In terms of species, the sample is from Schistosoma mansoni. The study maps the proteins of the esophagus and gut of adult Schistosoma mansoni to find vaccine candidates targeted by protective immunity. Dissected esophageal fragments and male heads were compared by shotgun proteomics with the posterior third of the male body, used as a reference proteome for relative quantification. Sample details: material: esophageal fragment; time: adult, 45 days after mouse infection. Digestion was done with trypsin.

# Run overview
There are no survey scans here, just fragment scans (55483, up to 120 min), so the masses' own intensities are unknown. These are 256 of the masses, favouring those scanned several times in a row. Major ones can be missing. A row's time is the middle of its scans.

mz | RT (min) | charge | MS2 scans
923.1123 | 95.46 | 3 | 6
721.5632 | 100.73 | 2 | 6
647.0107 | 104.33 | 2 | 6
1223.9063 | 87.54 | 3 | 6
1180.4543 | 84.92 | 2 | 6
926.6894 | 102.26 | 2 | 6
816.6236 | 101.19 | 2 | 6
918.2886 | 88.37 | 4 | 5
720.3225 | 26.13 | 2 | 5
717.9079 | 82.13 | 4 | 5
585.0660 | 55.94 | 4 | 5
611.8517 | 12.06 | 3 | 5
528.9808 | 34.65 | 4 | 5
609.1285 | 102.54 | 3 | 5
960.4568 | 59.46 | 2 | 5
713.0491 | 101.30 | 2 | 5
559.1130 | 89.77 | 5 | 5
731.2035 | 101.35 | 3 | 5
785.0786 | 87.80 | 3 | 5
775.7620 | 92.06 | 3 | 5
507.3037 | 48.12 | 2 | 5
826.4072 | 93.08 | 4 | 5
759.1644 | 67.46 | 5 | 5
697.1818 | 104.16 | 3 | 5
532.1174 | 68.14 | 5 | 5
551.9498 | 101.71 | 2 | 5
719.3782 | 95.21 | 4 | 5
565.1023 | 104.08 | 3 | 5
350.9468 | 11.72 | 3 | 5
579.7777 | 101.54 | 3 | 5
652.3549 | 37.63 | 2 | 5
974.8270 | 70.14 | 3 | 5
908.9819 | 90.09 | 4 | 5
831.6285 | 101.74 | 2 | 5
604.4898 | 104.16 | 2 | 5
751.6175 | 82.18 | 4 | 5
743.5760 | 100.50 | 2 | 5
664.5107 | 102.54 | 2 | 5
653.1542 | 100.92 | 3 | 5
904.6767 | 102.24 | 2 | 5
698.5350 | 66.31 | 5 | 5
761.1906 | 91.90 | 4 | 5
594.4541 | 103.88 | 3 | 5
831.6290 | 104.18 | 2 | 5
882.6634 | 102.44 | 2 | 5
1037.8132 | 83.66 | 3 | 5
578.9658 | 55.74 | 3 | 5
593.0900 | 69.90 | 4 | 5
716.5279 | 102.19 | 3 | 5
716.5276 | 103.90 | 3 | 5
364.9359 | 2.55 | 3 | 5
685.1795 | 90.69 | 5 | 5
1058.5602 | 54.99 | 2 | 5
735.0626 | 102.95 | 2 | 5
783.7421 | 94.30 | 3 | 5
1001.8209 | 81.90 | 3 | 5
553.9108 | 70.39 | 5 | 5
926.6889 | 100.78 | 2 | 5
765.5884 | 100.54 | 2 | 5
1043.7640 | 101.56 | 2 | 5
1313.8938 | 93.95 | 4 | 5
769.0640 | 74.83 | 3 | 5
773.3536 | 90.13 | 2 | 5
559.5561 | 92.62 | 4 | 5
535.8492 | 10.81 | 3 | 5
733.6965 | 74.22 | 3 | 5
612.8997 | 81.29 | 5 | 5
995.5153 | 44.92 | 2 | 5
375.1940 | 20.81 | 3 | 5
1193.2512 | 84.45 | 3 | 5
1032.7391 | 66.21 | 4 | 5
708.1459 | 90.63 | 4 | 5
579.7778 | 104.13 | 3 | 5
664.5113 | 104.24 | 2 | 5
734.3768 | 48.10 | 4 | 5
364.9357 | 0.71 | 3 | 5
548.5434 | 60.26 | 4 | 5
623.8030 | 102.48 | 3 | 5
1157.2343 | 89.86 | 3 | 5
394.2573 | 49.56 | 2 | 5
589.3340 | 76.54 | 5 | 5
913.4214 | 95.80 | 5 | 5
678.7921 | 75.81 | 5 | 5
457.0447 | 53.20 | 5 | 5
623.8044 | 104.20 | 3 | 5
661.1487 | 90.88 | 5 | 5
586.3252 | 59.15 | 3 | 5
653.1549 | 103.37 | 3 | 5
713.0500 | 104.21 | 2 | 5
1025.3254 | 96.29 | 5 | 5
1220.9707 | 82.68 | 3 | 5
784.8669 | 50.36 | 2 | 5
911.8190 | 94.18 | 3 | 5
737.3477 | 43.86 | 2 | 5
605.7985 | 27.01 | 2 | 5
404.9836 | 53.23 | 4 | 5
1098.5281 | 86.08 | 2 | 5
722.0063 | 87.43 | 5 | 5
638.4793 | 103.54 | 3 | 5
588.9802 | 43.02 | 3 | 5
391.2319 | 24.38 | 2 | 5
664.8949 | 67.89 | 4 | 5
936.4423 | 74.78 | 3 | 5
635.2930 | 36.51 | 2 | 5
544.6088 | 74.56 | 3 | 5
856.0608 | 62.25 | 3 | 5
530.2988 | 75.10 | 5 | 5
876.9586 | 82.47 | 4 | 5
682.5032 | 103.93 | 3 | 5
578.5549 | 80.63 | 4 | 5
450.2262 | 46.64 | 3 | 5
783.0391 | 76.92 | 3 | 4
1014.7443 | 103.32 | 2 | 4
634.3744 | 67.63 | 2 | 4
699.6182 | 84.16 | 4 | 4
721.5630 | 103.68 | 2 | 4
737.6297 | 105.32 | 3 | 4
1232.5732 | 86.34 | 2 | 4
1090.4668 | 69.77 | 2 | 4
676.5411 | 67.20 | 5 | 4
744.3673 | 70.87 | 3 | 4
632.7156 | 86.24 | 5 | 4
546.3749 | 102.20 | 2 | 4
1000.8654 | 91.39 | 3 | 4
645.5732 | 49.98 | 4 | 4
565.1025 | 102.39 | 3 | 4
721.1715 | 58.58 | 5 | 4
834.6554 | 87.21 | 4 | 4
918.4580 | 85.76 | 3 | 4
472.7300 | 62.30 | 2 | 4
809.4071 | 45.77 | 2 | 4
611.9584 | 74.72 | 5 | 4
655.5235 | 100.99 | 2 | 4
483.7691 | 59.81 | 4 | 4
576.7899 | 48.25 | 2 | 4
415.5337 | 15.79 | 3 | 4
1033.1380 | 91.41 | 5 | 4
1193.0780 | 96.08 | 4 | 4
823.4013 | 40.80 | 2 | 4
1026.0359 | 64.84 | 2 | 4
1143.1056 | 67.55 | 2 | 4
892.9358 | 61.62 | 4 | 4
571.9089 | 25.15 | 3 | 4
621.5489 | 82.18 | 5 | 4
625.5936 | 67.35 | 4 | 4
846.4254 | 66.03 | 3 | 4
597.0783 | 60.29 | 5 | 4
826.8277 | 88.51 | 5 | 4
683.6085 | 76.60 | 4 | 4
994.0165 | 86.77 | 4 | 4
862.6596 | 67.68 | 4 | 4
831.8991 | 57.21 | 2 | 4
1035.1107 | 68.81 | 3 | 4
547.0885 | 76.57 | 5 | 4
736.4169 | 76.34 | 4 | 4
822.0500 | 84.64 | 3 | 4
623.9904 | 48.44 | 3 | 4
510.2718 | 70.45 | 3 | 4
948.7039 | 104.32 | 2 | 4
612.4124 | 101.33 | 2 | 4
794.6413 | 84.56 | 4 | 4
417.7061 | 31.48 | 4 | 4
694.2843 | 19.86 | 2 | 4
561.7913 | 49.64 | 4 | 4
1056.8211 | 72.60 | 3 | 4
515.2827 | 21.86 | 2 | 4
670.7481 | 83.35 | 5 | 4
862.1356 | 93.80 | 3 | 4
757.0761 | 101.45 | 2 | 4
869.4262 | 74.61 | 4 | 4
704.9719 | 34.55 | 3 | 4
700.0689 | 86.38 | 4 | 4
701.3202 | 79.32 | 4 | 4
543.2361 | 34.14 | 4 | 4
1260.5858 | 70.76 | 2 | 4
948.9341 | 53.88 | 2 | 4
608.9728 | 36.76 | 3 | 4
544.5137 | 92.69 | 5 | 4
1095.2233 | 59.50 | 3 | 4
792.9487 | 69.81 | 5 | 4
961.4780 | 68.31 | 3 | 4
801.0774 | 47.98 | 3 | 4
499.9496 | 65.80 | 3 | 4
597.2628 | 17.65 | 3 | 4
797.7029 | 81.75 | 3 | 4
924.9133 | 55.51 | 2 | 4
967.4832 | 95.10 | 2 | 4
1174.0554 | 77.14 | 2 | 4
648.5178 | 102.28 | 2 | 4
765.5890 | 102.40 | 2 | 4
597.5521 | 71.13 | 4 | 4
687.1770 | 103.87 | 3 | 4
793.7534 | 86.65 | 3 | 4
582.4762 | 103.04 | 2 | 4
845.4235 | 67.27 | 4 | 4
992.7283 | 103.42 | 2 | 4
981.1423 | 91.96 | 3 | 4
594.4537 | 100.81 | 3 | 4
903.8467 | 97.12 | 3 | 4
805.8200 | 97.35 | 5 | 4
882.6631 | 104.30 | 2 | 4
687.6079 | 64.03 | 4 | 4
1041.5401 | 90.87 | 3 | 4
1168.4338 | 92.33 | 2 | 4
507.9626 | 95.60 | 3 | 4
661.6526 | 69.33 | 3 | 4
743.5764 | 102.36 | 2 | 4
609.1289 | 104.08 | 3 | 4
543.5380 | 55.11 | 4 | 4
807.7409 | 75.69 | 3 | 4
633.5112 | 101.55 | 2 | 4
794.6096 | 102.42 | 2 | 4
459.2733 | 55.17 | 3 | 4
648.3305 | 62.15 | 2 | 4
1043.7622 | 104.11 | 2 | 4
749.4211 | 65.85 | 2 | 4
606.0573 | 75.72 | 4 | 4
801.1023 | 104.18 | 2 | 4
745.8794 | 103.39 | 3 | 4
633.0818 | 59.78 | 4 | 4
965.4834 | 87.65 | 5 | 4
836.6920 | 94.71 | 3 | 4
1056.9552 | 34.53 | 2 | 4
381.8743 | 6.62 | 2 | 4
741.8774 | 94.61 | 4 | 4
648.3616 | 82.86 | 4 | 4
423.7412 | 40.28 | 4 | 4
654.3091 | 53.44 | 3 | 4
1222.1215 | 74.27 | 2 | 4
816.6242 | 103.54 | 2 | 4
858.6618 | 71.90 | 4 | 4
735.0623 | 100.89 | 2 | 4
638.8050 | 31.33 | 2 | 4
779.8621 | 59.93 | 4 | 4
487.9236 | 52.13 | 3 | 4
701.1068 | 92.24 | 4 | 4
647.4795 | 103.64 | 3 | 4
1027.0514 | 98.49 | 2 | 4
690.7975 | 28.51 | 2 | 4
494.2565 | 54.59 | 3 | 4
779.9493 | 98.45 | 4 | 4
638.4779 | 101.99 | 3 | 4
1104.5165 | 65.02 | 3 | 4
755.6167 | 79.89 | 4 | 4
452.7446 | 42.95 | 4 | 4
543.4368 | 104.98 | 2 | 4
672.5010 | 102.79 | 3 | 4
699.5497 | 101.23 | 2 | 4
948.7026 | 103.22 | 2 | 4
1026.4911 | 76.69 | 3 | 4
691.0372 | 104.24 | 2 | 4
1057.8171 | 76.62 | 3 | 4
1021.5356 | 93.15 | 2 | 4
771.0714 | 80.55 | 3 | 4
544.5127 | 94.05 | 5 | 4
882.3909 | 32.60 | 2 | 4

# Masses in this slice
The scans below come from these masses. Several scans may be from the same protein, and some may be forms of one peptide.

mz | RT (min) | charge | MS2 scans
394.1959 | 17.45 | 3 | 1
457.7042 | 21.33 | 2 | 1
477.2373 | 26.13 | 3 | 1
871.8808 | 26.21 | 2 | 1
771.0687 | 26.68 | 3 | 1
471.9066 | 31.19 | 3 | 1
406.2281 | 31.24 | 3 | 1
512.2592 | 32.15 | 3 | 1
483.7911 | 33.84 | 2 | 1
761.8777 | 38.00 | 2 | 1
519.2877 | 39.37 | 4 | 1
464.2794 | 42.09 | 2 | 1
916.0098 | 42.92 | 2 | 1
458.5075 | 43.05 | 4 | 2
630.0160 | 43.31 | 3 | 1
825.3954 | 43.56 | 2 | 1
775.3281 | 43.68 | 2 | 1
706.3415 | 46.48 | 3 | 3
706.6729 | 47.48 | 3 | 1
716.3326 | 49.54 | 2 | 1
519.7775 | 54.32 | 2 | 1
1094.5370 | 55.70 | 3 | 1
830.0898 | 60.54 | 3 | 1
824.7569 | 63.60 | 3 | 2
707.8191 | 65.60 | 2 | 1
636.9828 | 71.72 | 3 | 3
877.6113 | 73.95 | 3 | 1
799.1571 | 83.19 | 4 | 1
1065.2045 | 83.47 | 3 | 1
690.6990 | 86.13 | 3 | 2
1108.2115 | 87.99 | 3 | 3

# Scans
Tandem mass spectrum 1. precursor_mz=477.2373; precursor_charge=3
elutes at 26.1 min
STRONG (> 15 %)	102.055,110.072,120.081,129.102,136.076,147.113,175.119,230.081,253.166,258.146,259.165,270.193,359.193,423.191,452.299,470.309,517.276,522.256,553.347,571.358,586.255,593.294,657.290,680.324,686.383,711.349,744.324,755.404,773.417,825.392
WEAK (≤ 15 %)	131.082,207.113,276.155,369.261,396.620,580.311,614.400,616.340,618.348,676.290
Matched peaks: b6 at 686.383; Imm-Y at 136.076; y4 at 586.255; y4-CH4SO at 522.256; y1-H2O at 129.102; y3 at 423.191; y6 at 744.324; b2-NH3 at 253.166; b4 at 470.309; b7-H2O at 755.404; y6-CH4SO at 680.324; y5 at 657.290; b4-H2O at 452.299; b7 at 773.417; y1 at 147.113; b5-H2O at 553.347; b5 at 571.358; y3-CH4SO at 359.193; y2-H2O at 258.146; Imm-E at 102.055; b2 at 270.193; y5-CH4SO at 593.294; y2 at 276.155; b3 at 369.261
Sequence: IRVTTDSAYM[Oxidation]EK [secure]
Source protein: Pyruvate kinase (A0A3Q0KH21)

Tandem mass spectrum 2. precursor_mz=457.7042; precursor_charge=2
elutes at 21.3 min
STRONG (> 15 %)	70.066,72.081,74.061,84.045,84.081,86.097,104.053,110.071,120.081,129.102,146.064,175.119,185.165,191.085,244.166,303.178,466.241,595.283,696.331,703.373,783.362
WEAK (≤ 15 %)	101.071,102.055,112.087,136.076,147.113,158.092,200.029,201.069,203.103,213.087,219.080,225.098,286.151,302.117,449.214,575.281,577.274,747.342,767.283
Matched peaks: Imm-M at 104.053; y4 at 466.241; y7 at 783.362; y6 at 696.331; y5 at 595.283; a2 at 191.085; y1 at 175.119; y3 at 303.178; Imm-T at 74.061; Imm-E-H2O at 84.045; b2 at 219.080; Imm-Y at 136.076; Imm-E at 102.055; y4-NH3 at 449.214; y5-H2O at 577.274; b3-H2O at 302.117; y3-NH3 at 286.151; Imm-R-NH3 at 112.087; b2-H2O at 201.069; y1-NH3 at 158.092
Sequence: MSTEYGAR [secure]
Source protein: Putative vesicle-associated membrane protein (Vamp) (G4VKP4)

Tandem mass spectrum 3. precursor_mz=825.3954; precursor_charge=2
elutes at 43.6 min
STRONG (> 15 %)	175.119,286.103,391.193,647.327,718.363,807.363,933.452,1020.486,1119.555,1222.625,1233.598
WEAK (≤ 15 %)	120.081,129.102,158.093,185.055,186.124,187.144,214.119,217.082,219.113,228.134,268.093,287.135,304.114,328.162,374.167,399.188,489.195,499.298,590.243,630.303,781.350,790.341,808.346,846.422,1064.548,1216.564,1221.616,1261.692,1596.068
Matched peaks: y9 at 1020.486; y11 at 1233.598; y5 at 647.327; y1 at 175.119; b3-H2O at 286.103; y8 at 933.452; y6 at 718.363; y10 at 1119.555; int(NV) at 214.119; int(NV-CO) at 186.124; b3 at 304.114; Imm-F at 120.081; y7 at 846.422; int(SSQA) at 374.167; y11-NH3 at 1216.564; b4-H2O at 399.188; y1-NH3 at 158.093; int(IN) at 228.134; int(SQA) at 287.135; b2-H2O at 185.055
Sequence: DSTINVSSQAPFNNR [secure]
Source protein: SBF2 domain-containing protein (A0A3Q0KMZ7)

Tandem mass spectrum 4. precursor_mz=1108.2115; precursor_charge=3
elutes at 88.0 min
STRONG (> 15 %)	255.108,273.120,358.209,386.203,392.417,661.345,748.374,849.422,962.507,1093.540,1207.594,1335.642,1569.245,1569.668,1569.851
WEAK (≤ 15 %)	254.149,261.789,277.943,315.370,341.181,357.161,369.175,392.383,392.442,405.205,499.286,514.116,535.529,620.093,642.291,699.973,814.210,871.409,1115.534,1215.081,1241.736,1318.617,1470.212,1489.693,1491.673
Matched peaks: y8 at 849.422; y11 at 1207.594; y9 at 962.507; b3 at 273.120; y12 at 1335.642; b4 at 386.203; a4 at 358.209; y7 at 748.374; y10 at 1093.540; b3-H2O at 255.108; y6 at 661.345; y12-NH3 at 1318.617; b20^2 at 1115.534; b5 at 499.286; b4-NH3 at 369.175; b6-NH3 at 642.291
Sequence: NTGIIC[Carbamidomethyl]TIGPAC[Carbamidomethyl]RTVEMLQNMITSGMNIAR [probable]
Source protein: Pyruvate kinase (A0A3Q0KH21)

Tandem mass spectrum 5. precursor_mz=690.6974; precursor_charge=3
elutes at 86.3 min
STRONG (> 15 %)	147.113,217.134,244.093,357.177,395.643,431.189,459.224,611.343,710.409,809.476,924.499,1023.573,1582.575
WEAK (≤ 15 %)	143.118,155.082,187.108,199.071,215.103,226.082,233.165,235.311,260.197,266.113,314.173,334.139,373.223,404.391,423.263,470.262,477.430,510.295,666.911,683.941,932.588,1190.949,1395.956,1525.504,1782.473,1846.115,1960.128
Matched peaks: b3 at 357.177; y8 at 924.499; y6 at 710.409; y5 at 611.343; b2 at 244.093; y7 at 809.476; int(FEGP) at 431.189; y9 at 1023.573; y1 at 147.113; int(PFVD) at 459.224; y4 at 510.295; y2 at 260.197; int(VD) at 215.103; b4 at 470.262; b2-H2O at 226.082; y3 at 423.263; int(FEG) at 334.139; int(GP) at 155.082; int(VD-CO) at 187.108; int(VDV) at 314.173
Sequence: NELIFEGPFVDVVTSYIK [secure]
Source protein: Putative vesicle-associated membrane protein (Vamp) (G4VKP4)

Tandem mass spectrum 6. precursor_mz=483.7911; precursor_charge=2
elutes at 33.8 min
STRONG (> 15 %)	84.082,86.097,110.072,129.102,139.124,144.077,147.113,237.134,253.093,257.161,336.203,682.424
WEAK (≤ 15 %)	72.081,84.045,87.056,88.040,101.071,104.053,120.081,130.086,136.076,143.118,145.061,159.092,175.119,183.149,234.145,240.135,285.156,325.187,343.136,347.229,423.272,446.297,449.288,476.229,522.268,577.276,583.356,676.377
Matched peaks: Imm-L/I at 86.097; y6 at 682.424; a2 at 257.161; y1-H2O at 129.102; y1 at 147.113; Imm-K-NH3 at 84.082; Imm-H at 110.072; int(VHV) at 336.203; int(VH) at 237.134; a1 at 144.077; y5 at 583.356; y4 at 446.297; Imm-V at 72.081; y2 at 234.145; Imm-N at 87.056; y3 at 347.229; b2 at 285.156; y1-NH3 at 130.086; int(IVHV) at 449.288
Sequence: [Carbamidomethyl]-NIVHVLSK [favoured]
Source protein: Pyruvate kinase (A0A3Q0KH21), if the peptide is right

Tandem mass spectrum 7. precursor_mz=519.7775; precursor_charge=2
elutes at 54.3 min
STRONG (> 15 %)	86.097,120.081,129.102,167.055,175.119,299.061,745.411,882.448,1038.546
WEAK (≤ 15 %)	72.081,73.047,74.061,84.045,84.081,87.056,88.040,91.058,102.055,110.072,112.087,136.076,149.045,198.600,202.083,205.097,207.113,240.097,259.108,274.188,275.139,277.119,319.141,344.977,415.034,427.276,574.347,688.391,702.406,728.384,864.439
Matched peaks: Imm-F at 120.081; Imm-L/I at 86.097; y6-NH3 at 745.411; precursor at 1038.546; y1 at 175.119; Imm-R-NH3 at 112.087; y4-NH3 at 574.347; b2-H2O at 259.108; y5-NH3 at 688.391; int(FG) at 205.097; a1 at 102.055; y3-NH3 at 427.276; b2 at 277.119; int(FGN) at 319.141; b7 at 864.439; Imm-N at 87.056
Sequence: [Acetyl]-SFGNFLRR [probable]
Source protein: SBF2 domain-containing protein (A0A3Q0KMZ7)

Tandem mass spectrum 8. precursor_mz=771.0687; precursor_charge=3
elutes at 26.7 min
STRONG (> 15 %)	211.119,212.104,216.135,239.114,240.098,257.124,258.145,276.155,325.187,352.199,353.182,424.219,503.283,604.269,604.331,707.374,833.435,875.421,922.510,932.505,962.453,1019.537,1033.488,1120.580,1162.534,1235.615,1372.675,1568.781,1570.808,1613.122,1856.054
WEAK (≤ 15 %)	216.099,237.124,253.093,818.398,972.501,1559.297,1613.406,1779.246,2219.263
Matched peaks: y11 at 1235.615; y7 at 833.435; y10 at 1120.580; b3-NH3 at 353.182; y14 at 1568.781; b2-NH3 at 240.098; b2-H2O at 239.114; y12 at 1372.675; y9 at 1019.537; b2 at 257.124; y5 at 604.331; y2-H2O at 258.145; y2 at 276.155; y4 at 503.283; y8 at 932.505; b4-NH3 at 424.219; b3-H2O at 352.199; int(SK) at 216.135; b9-NH3 at 922.510; int(TN) at 216.099; int(HD) at 253.093
Sequence: QQIASSKPVHDTSVTQTNIEK [secure]
Source protein: Putative vesicle-associated membrane protein (Vamp) (G4VKP4)

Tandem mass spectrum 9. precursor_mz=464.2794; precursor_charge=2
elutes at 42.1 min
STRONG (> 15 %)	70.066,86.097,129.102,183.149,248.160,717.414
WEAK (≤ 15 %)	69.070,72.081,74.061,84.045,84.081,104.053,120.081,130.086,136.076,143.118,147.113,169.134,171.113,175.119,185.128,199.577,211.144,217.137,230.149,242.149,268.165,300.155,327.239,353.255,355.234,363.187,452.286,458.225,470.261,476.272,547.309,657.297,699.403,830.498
Matched peaks: Imm-P at 70.066; a2 at 183.149; y7 at 717.414; Imm-L/I at 86.097; y2 at 248.160; y1-H2O at 129.102; y5 at 547.309; y8 at 830.498; b3 at 268.165; int(GIA) at 242.149; b2 at 211.144; y3 at 363.187; Imm-K-NH3 at 84.081; y4 at 476.272; y1 at 147.113; y2-H2O at 230.149; int(IG) at 171.113; int(ALD) at 300.155; y1-NH3 at 130.086; int(IG-CO) at 143.118; Imm-T at 74.061; y7-H2O at 699.403; int(IA) at 185.128; int(IGIA) at 355.234; b5 at 452.286
Sequence: PIGIALDTK [secure]
Source protein: Pyruvate kinase (A0A3Q0KH21)

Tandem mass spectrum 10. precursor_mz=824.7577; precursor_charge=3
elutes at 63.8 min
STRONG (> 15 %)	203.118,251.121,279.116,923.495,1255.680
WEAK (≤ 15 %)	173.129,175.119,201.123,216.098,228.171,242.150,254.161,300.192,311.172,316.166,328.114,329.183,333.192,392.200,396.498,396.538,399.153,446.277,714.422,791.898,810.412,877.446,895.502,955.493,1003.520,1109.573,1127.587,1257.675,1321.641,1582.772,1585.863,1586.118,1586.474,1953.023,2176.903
Matched peaks: y10 at 1255.680; a2 at 251.121; b2 at 279.116; y2 at 333.192; int(PDD) at 328.114; int(IQS-H2O) at 311.172; int(IQS) at 329.183; int(IQ) at 242.150; int(SI) at 201.123; y13 at 1582.772; int(APDD) at 399.153; int(SI-CO) at 173.129; int(SIV) at 300.192; y17 at 1953.023; int(QS) at 216.098; int(PR) at 254.161; y2-NH3 at 316.166; b3 at 392.200; y3 at 446.277; y13^2 at 791.898
Sequence: FMIQSIVAPDDPRPTTEQLWK [probable]
Source protein: Putative vesicle-associated membrane protein (Vamp) (G4VKP4)

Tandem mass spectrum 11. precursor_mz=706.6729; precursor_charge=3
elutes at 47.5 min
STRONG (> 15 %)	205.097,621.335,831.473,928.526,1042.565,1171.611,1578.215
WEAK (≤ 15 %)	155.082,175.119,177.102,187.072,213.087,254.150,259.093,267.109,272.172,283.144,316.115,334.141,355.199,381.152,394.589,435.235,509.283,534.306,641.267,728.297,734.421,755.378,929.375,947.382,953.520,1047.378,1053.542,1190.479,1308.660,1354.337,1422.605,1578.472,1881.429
Matched peaks: y8 at 928.526; y7 at 831.473; y9 at 1042.565; y5 at 621.335; b2 at 205.097; y10 at 1171.611; y6 at 734.421; y2 at 272.172; y3 at 435.235; a2 at 177.102; b3 at 334.141; int(EE) at 259.093; b10 at 1190.479; int(GE) at 187.072; y11 at 1308.660; b8-H2O at 929.375; y1 at 175.119; int(HQ[Deamidated]N) at 381.152; int(PYHQ[Deamidated]N) at 641.267; y4 at 534.306; b8 at 947.382; int(GEE) at 316.115; int(HQ[Deamidated]) at 267.109
Sequence: FGEESPYHQ[Deamidated]NPPLSVYPR [probable]; or FGEESPYHQN[Deamidated]PPLSVYPR [outside chance]
The site of the modification is ambiguous.
Source protein: Pyruvate kinase (A0A3Q0KH21)

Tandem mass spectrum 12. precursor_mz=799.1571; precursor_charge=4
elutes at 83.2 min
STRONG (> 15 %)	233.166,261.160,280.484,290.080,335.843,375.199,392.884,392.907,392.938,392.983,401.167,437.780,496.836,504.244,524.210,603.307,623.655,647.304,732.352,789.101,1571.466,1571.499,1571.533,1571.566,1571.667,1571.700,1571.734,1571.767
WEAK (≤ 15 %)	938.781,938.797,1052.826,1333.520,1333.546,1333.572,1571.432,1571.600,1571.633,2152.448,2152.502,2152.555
Matched peaks: a2 at 233.166; y7 at 732.352; b2 at 261.160; y6 at 603.307; b6 at 647.304; y5 at 504.244; y4 at 375.199
Sequence: IFVDDGLLSLVVLDKGPDYLEC[Carbamidomethyl]EVENGGK [uncertain]
Source protein: Pyruvate kinase (A0A3Q0KH21), if the peptide is right

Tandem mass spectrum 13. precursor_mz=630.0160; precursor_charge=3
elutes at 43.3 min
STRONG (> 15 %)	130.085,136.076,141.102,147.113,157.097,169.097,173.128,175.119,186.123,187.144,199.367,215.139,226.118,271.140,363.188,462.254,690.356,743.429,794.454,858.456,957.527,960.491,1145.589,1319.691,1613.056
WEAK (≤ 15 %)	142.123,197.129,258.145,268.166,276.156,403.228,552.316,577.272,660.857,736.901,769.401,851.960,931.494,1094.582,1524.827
Matched peaks: int(PA-CO) at 141.102; y8 at 858.456; y9 at 957.527; y13 at 1319.691; y3 at 363.188; b8 at 794.454; y1 at 147.113; b1 at 186.123; y1-NH3 at 130.085; int(GVN) at 271.140; y4 at 462.254; b2-NH3 at 226.118; y7 at 743.429; int(PA) at 169.097; int(GV) at 157.097; y2-H2O at 258.145; y10 at 1094.582; int(LPG) at 268.166; y2 at 276.156; int(PGAHVD) at 577.272; y17^2 at 851.960; b5-NH3 at 552.316
Sequence: [Carbamidomethyl]-KGVNLPGAHVDLPAVSEK [favoured]
Source protein: Pyruvate kinase (A0A3Q0KH21), if the peptide is right

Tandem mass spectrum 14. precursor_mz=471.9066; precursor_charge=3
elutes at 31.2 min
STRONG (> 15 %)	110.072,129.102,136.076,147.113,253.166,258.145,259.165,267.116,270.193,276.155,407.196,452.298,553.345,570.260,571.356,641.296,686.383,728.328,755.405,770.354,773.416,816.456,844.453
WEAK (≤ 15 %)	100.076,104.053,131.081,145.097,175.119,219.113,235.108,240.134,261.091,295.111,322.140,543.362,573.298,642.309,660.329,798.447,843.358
Compared with scan 1, this peptide measures about 15.99 Da lighter. Shared peaks include that scan's b2, b5, b6, b7, y1 and y2. Moved by the same mass: scan 1's y3 to 407.196, y4 to 570.260, y5 to 641.296, y6 to 728.328.
Matched peaks: Imm-Y at 136.076; b6 at 686.383; y4 at 570.260; y3 at 407.196; y2-H2O at 258.145; b7-H2O at 755.405; y1-H2O at 129.102; y2 at 276.155; b7 at 773.416; y6 at 728.328; b2-NH3 at 253.166; y1 at 147.113; y5 at 641.296; b5-H2O at 553.345; b2 at 270.193; int(YM-CO) at 267.116; b4-H2O at 452.298; b5 at 571.356; b8 at 844.453; a8 at 816.456; y7 at 843.358; int(YM) at 295.111; a5 at 543.362; int(ME) at 261.091; int(AY) at 235.108; Imm-M at 104.053; int(SAY) at 322.140
Sequence: IRVTTDSAYMEK [secure]
Source protein: Pyruvate kinase (A0A3Q0KH21)

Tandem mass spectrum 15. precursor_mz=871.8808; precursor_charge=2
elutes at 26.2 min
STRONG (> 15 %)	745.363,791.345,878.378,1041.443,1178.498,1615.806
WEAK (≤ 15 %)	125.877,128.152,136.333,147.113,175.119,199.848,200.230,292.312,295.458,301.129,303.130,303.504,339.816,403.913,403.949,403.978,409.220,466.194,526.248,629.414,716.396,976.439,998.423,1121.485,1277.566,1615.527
Matched peaks: y10 at 1178.498; y9 at 1041.443; y8 at 878.378; y7 at 791.345; b4 at 466.194; y11 at 1277.566; b3 at 303.130; int(HY) at 301.129; y1 at 175.119
Sequence: STNYVHYSPSC[Carbamidomethyl]GSQR [secure]
Source protein: SBF2 domain-containing protein (A0A3Q0KMZ7)

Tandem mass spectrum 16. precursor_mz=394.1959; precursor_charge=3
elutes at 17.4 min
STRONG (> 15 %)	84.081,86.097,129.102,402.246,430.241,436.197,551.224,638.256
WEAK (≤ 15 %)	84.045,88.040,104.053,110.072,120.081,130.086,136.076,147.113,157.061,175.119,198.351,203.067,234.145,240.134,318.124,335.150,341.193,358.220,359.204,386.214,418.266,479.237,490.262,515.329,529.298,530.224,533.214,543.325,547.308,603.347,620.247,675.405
Matched peaks: Imm-L/I at 86.097; b4 at 430.241; y5 at 638.256; y3 at 436.197; a4 at 402.246; y4 at 551.224; a5 at 515.329; b5 at 543.325; y1 at 175.119; b3 at 359.204; y2 at 335.150; y5-H2O at 620.247; y2-NH3 at 318.124; y4-H2O at 533.214; int(SD) at 203.067; b3-H2O at 341.193; Imm-D at 88.040
Sequence: RTTAISDTC[Carbamidomethyl]R [secure]
Source protein: Putative vesicle-associated membrane protein (Vamp) (G4VKP4)

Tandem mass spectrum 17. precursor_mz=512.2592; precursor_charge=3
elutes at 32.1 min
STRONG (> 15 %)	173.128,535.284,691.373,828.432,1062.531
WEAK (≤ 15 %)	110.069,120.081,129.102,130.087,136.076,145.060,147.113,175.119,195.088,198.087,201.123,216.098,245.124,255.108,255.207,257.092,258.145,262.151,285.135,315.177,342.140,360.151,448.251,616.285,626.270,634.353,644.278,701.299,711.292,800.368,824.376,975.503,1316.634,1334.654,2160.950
Matched peaks: a2 at 173.128; y7 at 691.373; y8 at 828.432; y10 at 1062.531; y5 at 535.284; Imm-H at 110.069; y9 at 975.503; b2 at 201.123; y6 at 634.353; y13 at 1334.654; y1 at 175.119; y13-H2O at 1316.634; Imm-F at 120.081; int(GSQS) at 360.151; y4 at 448.251; int(SQ) at 216.098; int(HG) at 195.088; int(SQ-H2O) at 198.087; y2 at 262.151; y2-NH3 at 245.124; int(GS) at 145.060; b3 at 258.145; int(FH) at 285.135
Sequence: SIGSQSFHGVSSVSR [secure]
Source protein: Pyruvate kinase (A0A3Q0KH21)

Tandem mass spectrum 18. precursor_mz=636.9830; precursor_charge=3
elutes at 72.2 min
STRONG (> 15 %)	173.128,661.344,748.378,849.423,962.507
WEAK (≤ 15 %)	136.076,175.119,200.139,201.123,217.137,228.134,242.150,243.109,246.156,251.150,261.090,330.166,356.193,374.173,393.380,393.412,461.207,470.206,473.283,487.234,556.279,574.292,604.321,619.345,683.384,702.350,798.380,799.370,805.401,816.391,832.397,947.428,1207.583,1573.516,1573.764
Compared with scan 4, the neutral mass is about 1413.69 Da lighter. Recurring here: scan 4's y6, y7, y8, y9 and y11.
Matched peaks: y8 at 849.423; y7 at 748.378; y9 at 962.507; y6 at 661.344; a2 at 173.128; b7 at 816.391; b2 at 201.123; y5 at 604.321; y4 at 473.283; b8 at 947.428; y1 at 175.119; b3 at 330.166; b7-NH3 at 799.370; b4 at 461.207; b5 at 574.292; b5-H2O at 556.279; int(LQN) at 356.193; int(NI) at 228.134; int(EM) at 261.090; y2 at 246.156; int(QN) at 243.109; int(LQ) at 242.150; int(NI-CO) at 200.139; int(EML) at 374.173; b7-H2O at 798.380; y11 at 1207.583; b6 at 702.350; y8-NH3 at 832.397; int(MLQN) at 487.234
Sequence: TVEMLQNMITSGMNIAR [secure]
Source protein: Pyruvate kinase (A0A3Q0KH21)

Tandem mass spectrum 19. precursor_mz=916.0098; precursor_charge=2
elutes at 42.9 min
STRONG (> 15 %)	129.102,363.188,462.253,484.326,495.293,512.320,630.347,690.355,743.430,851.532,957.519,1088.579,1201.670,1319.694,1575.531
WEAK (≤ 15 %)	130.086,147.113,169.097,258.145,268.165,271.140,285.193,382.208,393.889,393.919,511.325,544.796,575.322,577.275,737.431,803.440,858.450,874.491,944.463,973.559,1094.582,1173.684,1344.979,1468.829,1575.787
Matched peaks: y13 at 1319.694; y6 at 630.347; b12 at 1201.670; b5 at 512.320; y3 at 363.188; y7 at 743.430; y1-H2O at 129.102; b11 at 1088.579; a5 at 484.326; b5-NH3 at 495.293; y9 at 957.519; y4 at 462.253; y8 at 858.450; int(GVN) at 271.140; y1 at 147.113; b4-NH3 at 382.208; b2-NH3 at 169.097; b15 at 1468.829; b9 at 874.491; b8 at 737.431; b10 at 973.559; b11^2 at 544.796; y10 at 1094.582; y1-NH3 at 130.086; int(PGAHVD) at 577.275; b3-NH3 at 268.165; b3 at 285.193; y2-H2O at 258.145
Sequence: KGVNLPGAHVDLPAVSEK [secure]
Source protein: Pyruvate kinase (A0A3Q0KH21)

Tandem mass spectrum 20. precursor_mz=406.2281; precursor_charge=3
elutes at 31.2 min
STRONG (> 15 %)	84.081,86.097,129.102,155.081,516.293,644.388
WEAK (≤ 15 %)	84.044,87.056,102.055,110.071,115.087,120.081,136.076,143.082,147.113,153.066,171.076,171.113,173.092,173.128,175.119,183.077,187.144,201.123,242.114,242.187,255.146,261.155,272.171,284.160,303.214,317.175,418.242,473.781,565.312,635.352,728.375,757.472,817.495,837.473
Matched peaks: y4 at 516.293; Imm-K-NH3 at 84.081; Imm-L/I at 86.097; y5 at 644.388; y1 at 175.119; Imm-E-H2O at 84.044; Imm-F at 120.081; y6 at 757.472; y2 at 272.171; b2-H2O at 183.077; int(LK) at 242.187; a1 at 102.055; y2-NH3 at 255.146; int(AA) at 143.082; a2 at 173.092; int(AA-CO) at 115.087
Sequence: EAASTLKPFPR [secure]
Source protein: Pyruvate kinase (A0A3Q0KH21)

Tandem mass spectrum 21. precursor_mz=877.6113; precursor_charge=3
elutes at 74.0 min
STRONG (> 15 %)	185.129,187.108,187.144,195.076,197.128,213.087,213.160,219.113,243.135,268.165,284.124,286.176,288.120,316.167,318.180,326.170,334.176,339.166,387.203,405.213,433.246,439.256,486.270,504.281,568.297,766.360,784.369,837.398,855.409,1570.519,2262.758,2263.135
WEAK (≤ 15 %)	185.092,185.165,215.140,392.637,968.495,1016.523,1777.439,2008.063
Matched peaks: none
Sequence: none found

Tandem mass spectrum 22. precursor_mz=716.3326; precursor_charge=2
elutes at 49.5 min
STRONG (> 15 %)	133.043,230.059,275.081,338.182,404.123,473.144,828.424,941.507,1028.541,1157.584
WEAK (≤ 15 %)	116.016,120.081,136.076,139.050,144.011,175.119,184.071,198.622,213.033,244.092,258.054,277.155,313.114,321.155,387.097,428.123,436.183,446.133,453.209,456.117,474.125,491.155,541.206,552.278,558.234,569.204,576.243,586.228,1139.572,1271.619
Matched peaks: y2 at 338.182; y6 at 828.424; y8 at 1028.541; y7 at 941.507; y9 at 1157.584; b2 at 275.081; a1 at 133.043; b3 at 404.123; b4-H2O at 473.144; b2-NH3 at 258.054; y3 at 453.209; y4 at 552.278; y1 at 175.119; b3-NH3 at 387.097; y9-H2O at 1139.572; b4 at 491.155; y10 at 1271.619; y2-NH3 at 321.155; int(NE) at 244.092; b4-NH3 at 474.125; Imm-Y at 136.076; b5-H2O at 586.228; int(LY) at 277.155; y3-NH3 at 436.183
Sequence: C[Carbamidomethyl]NESILYVDYR [secure]
Source protein: Pyruvate kinase (A0A3Q0KH21)

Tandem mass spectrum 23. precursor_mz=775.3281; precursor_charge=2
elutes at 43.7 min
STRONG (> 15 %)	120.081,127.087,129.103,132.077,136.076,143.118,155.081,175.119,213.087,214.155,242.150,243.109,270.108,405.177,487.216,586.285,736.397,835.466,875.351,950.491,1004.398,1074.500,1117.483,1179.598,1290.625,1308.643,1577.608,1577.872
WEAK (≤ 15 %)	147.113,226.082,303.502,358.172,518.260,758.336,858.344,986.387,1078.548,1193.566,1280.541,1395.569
Matched peaks: b3 at 270.108; y10 at 1117.483; y9 at 1004.398; y8 at 875.351; Imm-Y at 136.076; y1-H2O at 129.103; b2 at 155.081; y5 at 487.216; a2 at 127.087; y6 at 586.285; y11 at 1280.541; y9-H2O at 986.387; y4 at 358.172; y12 at 1395.569; y1 at 147.113
Sequence: GPDYLEC[Carbamidomethyl]EVEN[Ammonia-loss]GGK [favoured]
Source protein: Pyruvate kinase (A0A3Q0KH21), if the peptide is right

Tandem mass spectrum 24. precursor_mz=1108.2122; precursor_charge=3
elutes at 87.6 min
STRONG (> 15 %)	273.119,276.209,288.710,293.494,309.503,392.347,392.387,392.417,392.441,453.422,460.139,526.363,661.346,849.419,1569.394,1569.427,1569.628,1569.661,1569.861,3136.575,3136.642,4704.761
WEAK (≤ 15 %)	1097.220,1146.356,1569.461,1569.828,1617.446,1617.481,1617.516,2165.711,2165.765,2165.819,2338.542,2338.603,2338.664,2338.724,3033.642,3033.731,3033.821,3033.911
Same precursor as scan 4 and at about the same time. Shared peaks include scan 4's b3, y6 and y8.
Matched peaks: b3 at 273.119; y8 at 849.419; y6 at 661.346
Sequence: NTGIIC[Carbamidomethyl]TIGPAC[Carbamidomethyl]RTVEMLQNMITSGMNIAR [uncertain]
Source protein: Pyruvate kinase (A0A3Q0KH21), if the peptide is right

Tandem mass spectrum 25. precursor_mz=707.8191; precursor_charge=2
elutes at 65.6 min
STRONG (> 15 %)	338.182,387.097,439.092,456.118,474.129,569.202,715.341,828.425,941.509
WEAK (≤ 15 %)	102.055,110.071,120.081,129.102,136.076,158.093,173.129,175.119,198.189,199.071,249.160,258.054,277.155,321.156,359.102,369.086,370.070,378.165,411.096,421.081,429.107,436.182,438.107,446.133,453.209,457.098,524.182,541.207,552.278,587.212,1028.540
Compared with scan 22, this peptide measures about 17.03 Da lighter. The peaks in common include scan 22's y1, y2, y3, y4, y6, y7 and y8. Moved by the same mass: scan 22's b2 to 258.054, b3 to 387.097, b4 to 474.129.
Matched peaks: y2 at 338.182; y6 at 828.425; y5 at 715.341; b4-H2O at 456.118; b4 at 474.129; b3 at 387.097; b5-H2O at 569.202; y7 at 941.509; y4 at 552.278; b2 at 258.054; y8 at 1028.540; y3 at 453.209; b3-NH3 at 370.070; y1 at 175.119; b4-NH3 at 457.098; Imm-E at 102.055; y2-NH3 at 321.156; Imm-Y at 136.076; b3-H2O at 369.086; b5 at 587.212; a3 at 359.102; a4 at 446.133; y1-NH3 at 158.093; y3-NH3 at 436.182; int(LY) at 277.155; int(LY-CO) at 249.160; int(YVD) at 378.165
Sequence: C[Carbamidomethyl]N[Ammonia-loss]ESILYVDYR [favoured]
Source protein: Pyruvate kinase (A0A3Q0KH21), if the peptide is right

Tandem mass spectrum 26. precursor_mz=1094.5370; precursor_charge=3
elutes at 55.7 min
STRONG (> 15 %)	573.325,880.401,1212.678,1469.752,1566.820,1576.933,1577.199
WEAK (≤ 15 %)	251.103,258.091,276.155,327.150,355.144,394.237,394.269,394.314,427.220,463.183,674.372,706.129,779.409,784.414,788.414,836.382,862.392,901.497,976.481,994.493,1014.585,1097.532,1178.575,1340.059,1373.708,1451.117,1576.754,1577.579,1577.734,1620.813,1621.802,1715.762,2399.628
Matched peaks: y14 at 1566.820; y11 at 1212.678; y5 at 573.325; y13 at 1469.752; b2 at 251.103; int(PPC[Carbamidomethyl]) at 355.144; y7 at 788.414; b15 at 1715.762; y8 at 901.497; b7 at 836.382; y2 at 276.155; y15-NH3 at 1620.813; int(PSIE) at 427.220; int(PC[Carbamidomethyl]) at 258.091; b4-H2O at 463.183; y6 at 674.372; y9 at 1014.585
Sequence: SYETQNISTEDKTFAPPC[Carbamidomethyl]PTLINTPSIEK [probable]
Source protein: SBF2 domain-containing protein (A0A3Q0KMZ7)

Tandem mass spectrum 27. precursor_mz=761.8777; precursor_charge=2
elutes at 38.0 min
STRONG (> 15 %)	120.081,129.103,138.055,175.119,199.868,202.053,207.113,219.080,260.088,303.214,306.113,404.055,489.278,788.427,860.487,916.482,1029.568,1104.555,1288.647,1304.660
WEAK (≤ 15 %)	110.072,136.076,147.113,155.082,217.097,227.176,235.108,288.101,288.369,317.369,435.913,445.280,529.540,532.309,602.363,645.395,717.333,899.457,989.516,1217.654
Matched peaks: y1-H2O at 129.103; b2 at 219.080; y10 at 1104.555; b3 at 306.113; y8 at 860.487; y12 at 1304.660; y5 at 532.309; b3-H2O at 288.101; y1 at 147.113; y6 at 645.395; b2-CH4SO at 155.082; y4 at 445.280
Sequence: AM[Oxidation]SLDETNLSAQVK [secure]
Source protein: SBF2 domain-containing protein (A0A3Q0KMZ7)

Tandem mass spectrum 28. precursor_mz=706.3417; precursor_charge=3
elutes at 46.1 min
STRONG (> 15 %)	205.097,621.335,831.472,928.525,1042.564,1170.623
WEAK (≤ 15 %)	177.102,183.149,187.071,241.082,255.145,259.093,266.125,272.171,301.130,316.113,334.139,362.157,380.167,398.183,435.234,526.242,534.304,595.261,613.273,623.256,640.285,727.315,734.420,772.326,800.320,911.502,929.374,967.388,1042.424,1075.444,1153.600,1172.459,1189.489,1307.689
Relative to scan 11, this peptide measures about 0.99 Da lighter. Recurring here: scan 11's y2, y3, y4, y5, y6, y7, y8 and y9. Shifted by that mass: that scan's b10 to 1189.489, y10 to 1170.623, y11 to 1307.689.
Matched peaks: y8 at 928.525; y7 at 831.472; y9 at 1042.564; y10 at 1170.623; y5 at 621.335; b2 at 205.097; y6 at 734.420; b10 at 1189.489; a2 at 177.102; y10-NH3 at 1153.600; int(GE) at 187.071; y2 at 272.171; b3 at 334.139; y3 at 435.234; int(PYHQN) at 640.285; y4 at 534.304; y11 at 1307.689; int(HQ) at 266.125; y2-NH3 at 255.145; int(HQN) at 380.167; b9 at 1075.444; int(PYH) at 398.183; int(PYHQ) at 526.242; int(GEE) at 316.113; int(EE) at 259.093; y8-NH3 at 911.502; b10-NH3 at 1172.459; int(EE-H2O) at 241.082; int(YH) at 301.130; b8-H2O at 929.374
Sequence: FGEESPYHQNPPLSVYPR [secure]
Source protein: Pyruvate kinase (A0A3Q0KH21)

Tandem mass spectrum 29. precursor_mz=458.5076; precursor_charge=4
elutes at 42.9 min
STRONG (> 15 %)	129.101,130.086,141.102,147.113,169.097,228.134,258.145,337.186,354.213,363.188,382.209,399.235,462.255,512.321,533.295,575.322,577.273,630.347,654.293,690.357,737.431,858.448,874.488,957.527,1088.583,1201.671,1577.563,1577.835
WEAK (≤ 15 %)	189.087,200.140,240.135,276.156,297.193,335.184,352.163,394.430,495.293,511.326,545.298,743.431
The same neutral mass as scan 19, at another charge and at about the same time. The peaks in common include that scan's b11, b12, y1, y3, y4, y6, y7 and y9.
Matched peaks: y3 at 363.188; b11 at 1088.583; b4-NH3 at 382.209; int(PGAHVD) at 577.273; y1-H2O at 129.101; y4 at 462.255; y1 at 147.113; y5 at 533.295; y6 at 630.347; b8 at 737.431; b9 at 874.488; y1-NH3 at 130.086; int(NL) at 228.134; b5 at 512.321; y2-H2O at 258.145; b12 at 1201.671; b4 at 399.235; y9 at 957.527; b2-NH3 at 169.097; b5-NH3 at 495.293; y2 at 276.156; int(HVD) at 352.163; y7 at 743.431; int(NL-CO) at 200.140
Sequence: KGVNLPGAHVDLPAVSEK [secure]
Source protein: Pyruvate kinase (A0A3Q0KH21)

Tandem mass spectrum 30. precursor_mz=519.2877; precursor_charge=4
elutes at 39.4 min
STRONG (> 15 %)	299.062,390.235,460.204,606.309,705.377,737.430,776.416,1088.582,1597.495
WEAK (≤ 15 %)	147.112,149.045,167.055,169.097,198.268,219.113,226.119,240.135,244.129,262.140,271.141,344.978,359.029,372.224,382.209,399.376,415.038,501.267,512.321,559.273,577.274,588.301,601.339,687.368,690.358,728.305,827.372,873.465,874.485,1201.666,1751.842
Relative to scan 19, this peptide measures about 243.12 Da heavier. Shared peaks include scan 19's b5, b8, b9, b11, b12 and y1. Shifted by that mass: that scan's y3 to 606.309 (y5 here), y4 to 705.377 (y6 here), y6 to 873.465 (y8 here).
Matched peaks: y5 at 606.309; y6 at 705.377; b11 at 1088.582; y3 at 390.235; b8 at 737.430; int(SEKD) at 460.204; y7 at 776.416; y2 at 262.140; int(PGAHVD) at 577.274; y8 at 873.465; b5 at 512.321; b2-NH3 at 169.097; int(GVN) at 271.141; y1 at 147.112; y3-H2O at 372.224; b9 at 874.485; y5-H2O at 588.301; y4-H2O at 501.267; b12 at 1201.666; b4-NH3 at 382.209; y2-H2O at 244.129; int(PGA) at 226.119; b12^2 at 601.339; y6-H2O at 687.368
Sequence: KGVNLPGAHVDLPAVSEKDK [secure]
Source protein: Pyruvate kinase (A0A3Q0KH21)

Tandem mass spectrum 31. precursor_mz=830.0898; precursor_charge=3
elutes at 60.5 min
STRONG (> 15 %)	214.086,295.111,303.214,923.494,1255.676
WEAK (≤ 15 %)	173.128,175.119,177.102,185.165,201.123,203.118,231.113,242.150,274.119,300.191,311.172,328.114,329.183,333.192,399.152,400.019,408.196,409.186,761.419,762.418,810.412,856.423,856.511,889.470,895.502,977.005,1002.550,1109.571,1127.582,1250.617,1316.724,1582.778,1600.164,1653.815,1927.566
Against scan 10, this peptide measures about 16.00 Da heavier. Recurring here: that scan's y2, y10 and y13. Shifted by that mass: scan 10's b2 to 295.111, b3 to 408.196.
Matched peaks: y10 at 1255.676; b2 at 295.111; y2 at 333.192; y13 at 1582.778; b3 at 408.196; int(IQS) at 329.183; int(PDD) at 328.114; b2-CH4SO at 231.113; int(SI) at 201.123; int(IQS-H2O) at 311.172; int(SIV) at 300.191; int(APDD) at 399.152; y17^2 at 977.005; int(SI-CO) at 173.128; y14 at 1653.815; int(IQ) at 242.150
Sequence: FM[Oxidation]IQSIVAPDDPRPTTEQLWK [probable]
Source protein: Putative vesicle-associated membrane protein (Vamp) (G4VKP4)

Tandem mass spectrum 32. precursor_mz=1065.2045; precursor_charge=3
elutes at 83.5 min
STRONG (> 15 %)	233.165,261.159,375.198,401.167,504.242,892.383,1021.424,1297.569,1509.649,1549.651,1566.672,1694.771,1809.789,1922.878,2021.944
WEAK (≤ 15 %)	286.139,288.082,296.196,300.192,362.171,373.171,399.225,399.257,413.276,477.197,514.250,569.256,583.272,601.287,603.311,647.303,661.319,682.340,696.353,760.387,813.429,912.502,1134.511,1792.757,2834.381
Matched peaks: a2 at 233.165; y14 at 1566.672; b2 at 261.159; y17 at 1922.878; y15 at 1694.771; y13 at 1509.649; y11 at 1297.569; y16 at 1809.789; y18 at 2021.944; y8 at 892.383; y5 at 504.242; y9 at 1021.424; y4 at 375.198; y14-NH3 at 1549.651; int(DDGL) at 401.167; int(SLV) at 300.192; y10 at 1134.511; y6 at 603.311; int(DGL) at 286.139; y16-NH3 at 1792.757; int(DDG) at 288.082; b7 at 760.387; int(SLVV) at 399.257; b6 at 647.303; int(DGLL) at 399.225; y26 at 2834.381; int(FVD) at 362.171; int(LSLV) at 413.276; int(FVDD) at 477.197
Sequence: IFVDDGLLSLVVLDKGPDYLEC[Carbamidomethyl]EVENGGK [secure]
Source protein: Pyruvate kinase (A0A3Q0KH21)

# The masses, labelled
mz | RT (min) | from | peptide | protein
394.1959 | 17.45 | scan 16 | RTTAISDTC[Carbamidomethyl]R | Putative vesicle-associated membrane protein (Vamp) (G4VKP4)
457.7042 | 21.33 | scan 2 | MSTEYGAR | Putative vesicle-associated membrane protein (Vamp) (G4VKP4)
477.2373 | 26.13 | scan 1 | IRVTTDSAYM[Oxidation]EK | Pyruvate kinase (A0A3Q0KH21)
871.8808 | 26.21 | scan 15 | STNYVHYSPSC[Carbamidomethyl]GSQR | SBF2 domain-containing protein (A0A3Q0KMZ7)
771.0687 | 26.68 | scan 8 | QQIASSKPVHDTSVTQTNIEK | Putative vesicle-associated membrane protein (Vamp) (G4VKP4)
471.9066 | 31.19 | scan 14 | IRVTTDSAYMEK | Pyruvate kinase (A0A3Q0KH21)
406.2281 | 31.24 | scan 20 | EAASTLKPFPR | Pyruvate kinase (A0A3Q0KH21)
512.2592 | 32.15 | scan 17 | SIGSQSFHGVSSVSR | Pyruvate kinase (A0A3Q0KH21)
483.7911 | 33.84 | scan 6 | [Carbamidomethyl]-NIVHVLSK (uncertain) | Pyruvate kinase (A0A3Q0KH21), if the peptide is right
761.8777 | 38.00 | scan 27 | AM[Oxidation]SLDETNLSAQVK | SBF2 domain-containing protein (A0A3Q0KMZ7)
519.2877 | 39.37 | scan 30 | KGVNLPGAHVDLPAVSEKDK | Pyruvate kinase (A0A3Q0KH21)
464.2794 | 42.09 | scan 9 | PIGIALDTK | Pyruvate kinase (A0A3Q0KH21)
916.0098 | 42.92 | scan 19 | KGVNLPGAHVDLPAVSEK | Pyruvate kinase (A0A3Q0KH21)
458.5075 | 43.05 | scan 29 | KGVNLPGAHVDLPAVSEK | Pyruvate kinase (A0A3Q0KH21)
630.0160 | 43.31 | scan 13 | [Carbamidomethyl]-KGVNLPGAHVDLPAVSEK (uncertain) | Pyruvate kinase (A0A3Q0KH21), if the peptide is right
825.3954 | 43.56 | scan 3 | DSTINVSSQAPFNNR | SBF2 domain-containing protein (A0A3Q0KMZ7)
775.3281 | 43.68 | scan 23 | GPDYLEC[Carbamidomethyl]EVEN[Ammonia-loss]GGK (uncertain) | Pyruvate kinase (A0A3Q0KH21), if the peptide is right
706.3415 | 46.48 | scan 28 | FGEESPYHQNPPLSVYPR | Pyruvate kinase (A0A3Q0KH21)
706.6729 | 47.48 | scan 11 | FGEESPYHQ[Deamidated]NPPLSVYPR (site uncertain) | Pyruvate kinase (A0A3Q0KH21)
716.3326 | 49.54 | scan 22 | C[Carbamidomethyl]NESILYVDYR | Pyruvate kinase (A0A3Q0KH21)
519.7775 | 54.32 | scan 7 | [Acetyl]-SFGNFLRR | SBF2 domain-containing protein (A0A3Q0KMZ7)
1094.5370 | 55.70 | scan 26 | SYETQNISTEDKTFAPPC[Carbamidomethyl]PTLINTPSIEK | SBF2 domain-containing protein (A0A3Q0KMZ7)
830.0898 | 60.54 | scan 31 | FM[Oxidation]IQSIVAPDDPRPTTEQLWK | Putative vesicle-associated membrane protein (Vamp) (G4VKP4)
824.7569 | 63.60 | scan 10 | FMIQSIVAPDDPRPTTEQLWK | Putative vesicle-associated membrane protein (Vamp) (G4VKP4)
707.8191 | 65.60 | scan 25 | C[Carbamidomethyl]N[Ammonia-loss]ESILYVDYR (uncertain) | Pyruvate kinase (A0A3Q0KH21), if the peptide is right
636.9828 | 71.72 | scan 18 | TVEMLQNMITSGMNIAR | Pyruvate kinase (A0A3Q0KH21)
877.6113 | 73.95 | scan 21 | unlabelled | -
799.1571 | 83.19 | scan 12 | IFVDDGLLSLVVLDKGPDYLEC[Carbamidomethyl]EVENGGK (uncertain) | Pyruvate kinase (A0A3Q0KH21), if the peptide is right
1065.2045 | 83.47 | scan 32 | IFVDDGLLSLVVLDKGPDYLEC[Carbamidomethyl]EVENGGK | Pyruvate kinase (A0A3Q0KH21)
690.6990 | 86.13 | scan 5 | NELIFEGPFVDVVTSYIK | Putative vesicle-associated membrane protein (Vamp) (G4VKP4)
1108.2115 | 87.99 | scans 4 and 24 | NTGIIC[Carbamidomethyl]TIGPAC[Carbamidomethyl]RTVEMLQNMITSGMNIAR | Pyruvate kinase (A0A3Q0KH21)

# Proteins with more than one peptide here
- Scans 1, 4, 9, 11, 14, 17, 18, 19, 20, 22, 28, 29, 30 and 32: 11 peptides of Pyruvate kinase (A0A3Q0KH21). These scans cover residues 7-39, 59-88, 108-127, 152-174, 186-214 and 219-238 of its 561 residues. Scans 6, 12, 13, 23, 24 and 25 may belong here too.
- Scans 2, 5, 8, 10, 16 and 31: 5 peptides of Putative vesicle-associated membrane protein (Vamp) (G4VKP4). These scans cover residues 15-32, 89-109, 260-280 and 304-321 of its 363 residues.
- Scans 3, 7, 15, 26 and 27: 5 peptides of SBF2 domain-containing protein (A0A3Q0KMZ7). These scans cover residues 2-9, 117-131, 144-158, 196-209 and 292-320 of its 523 residues.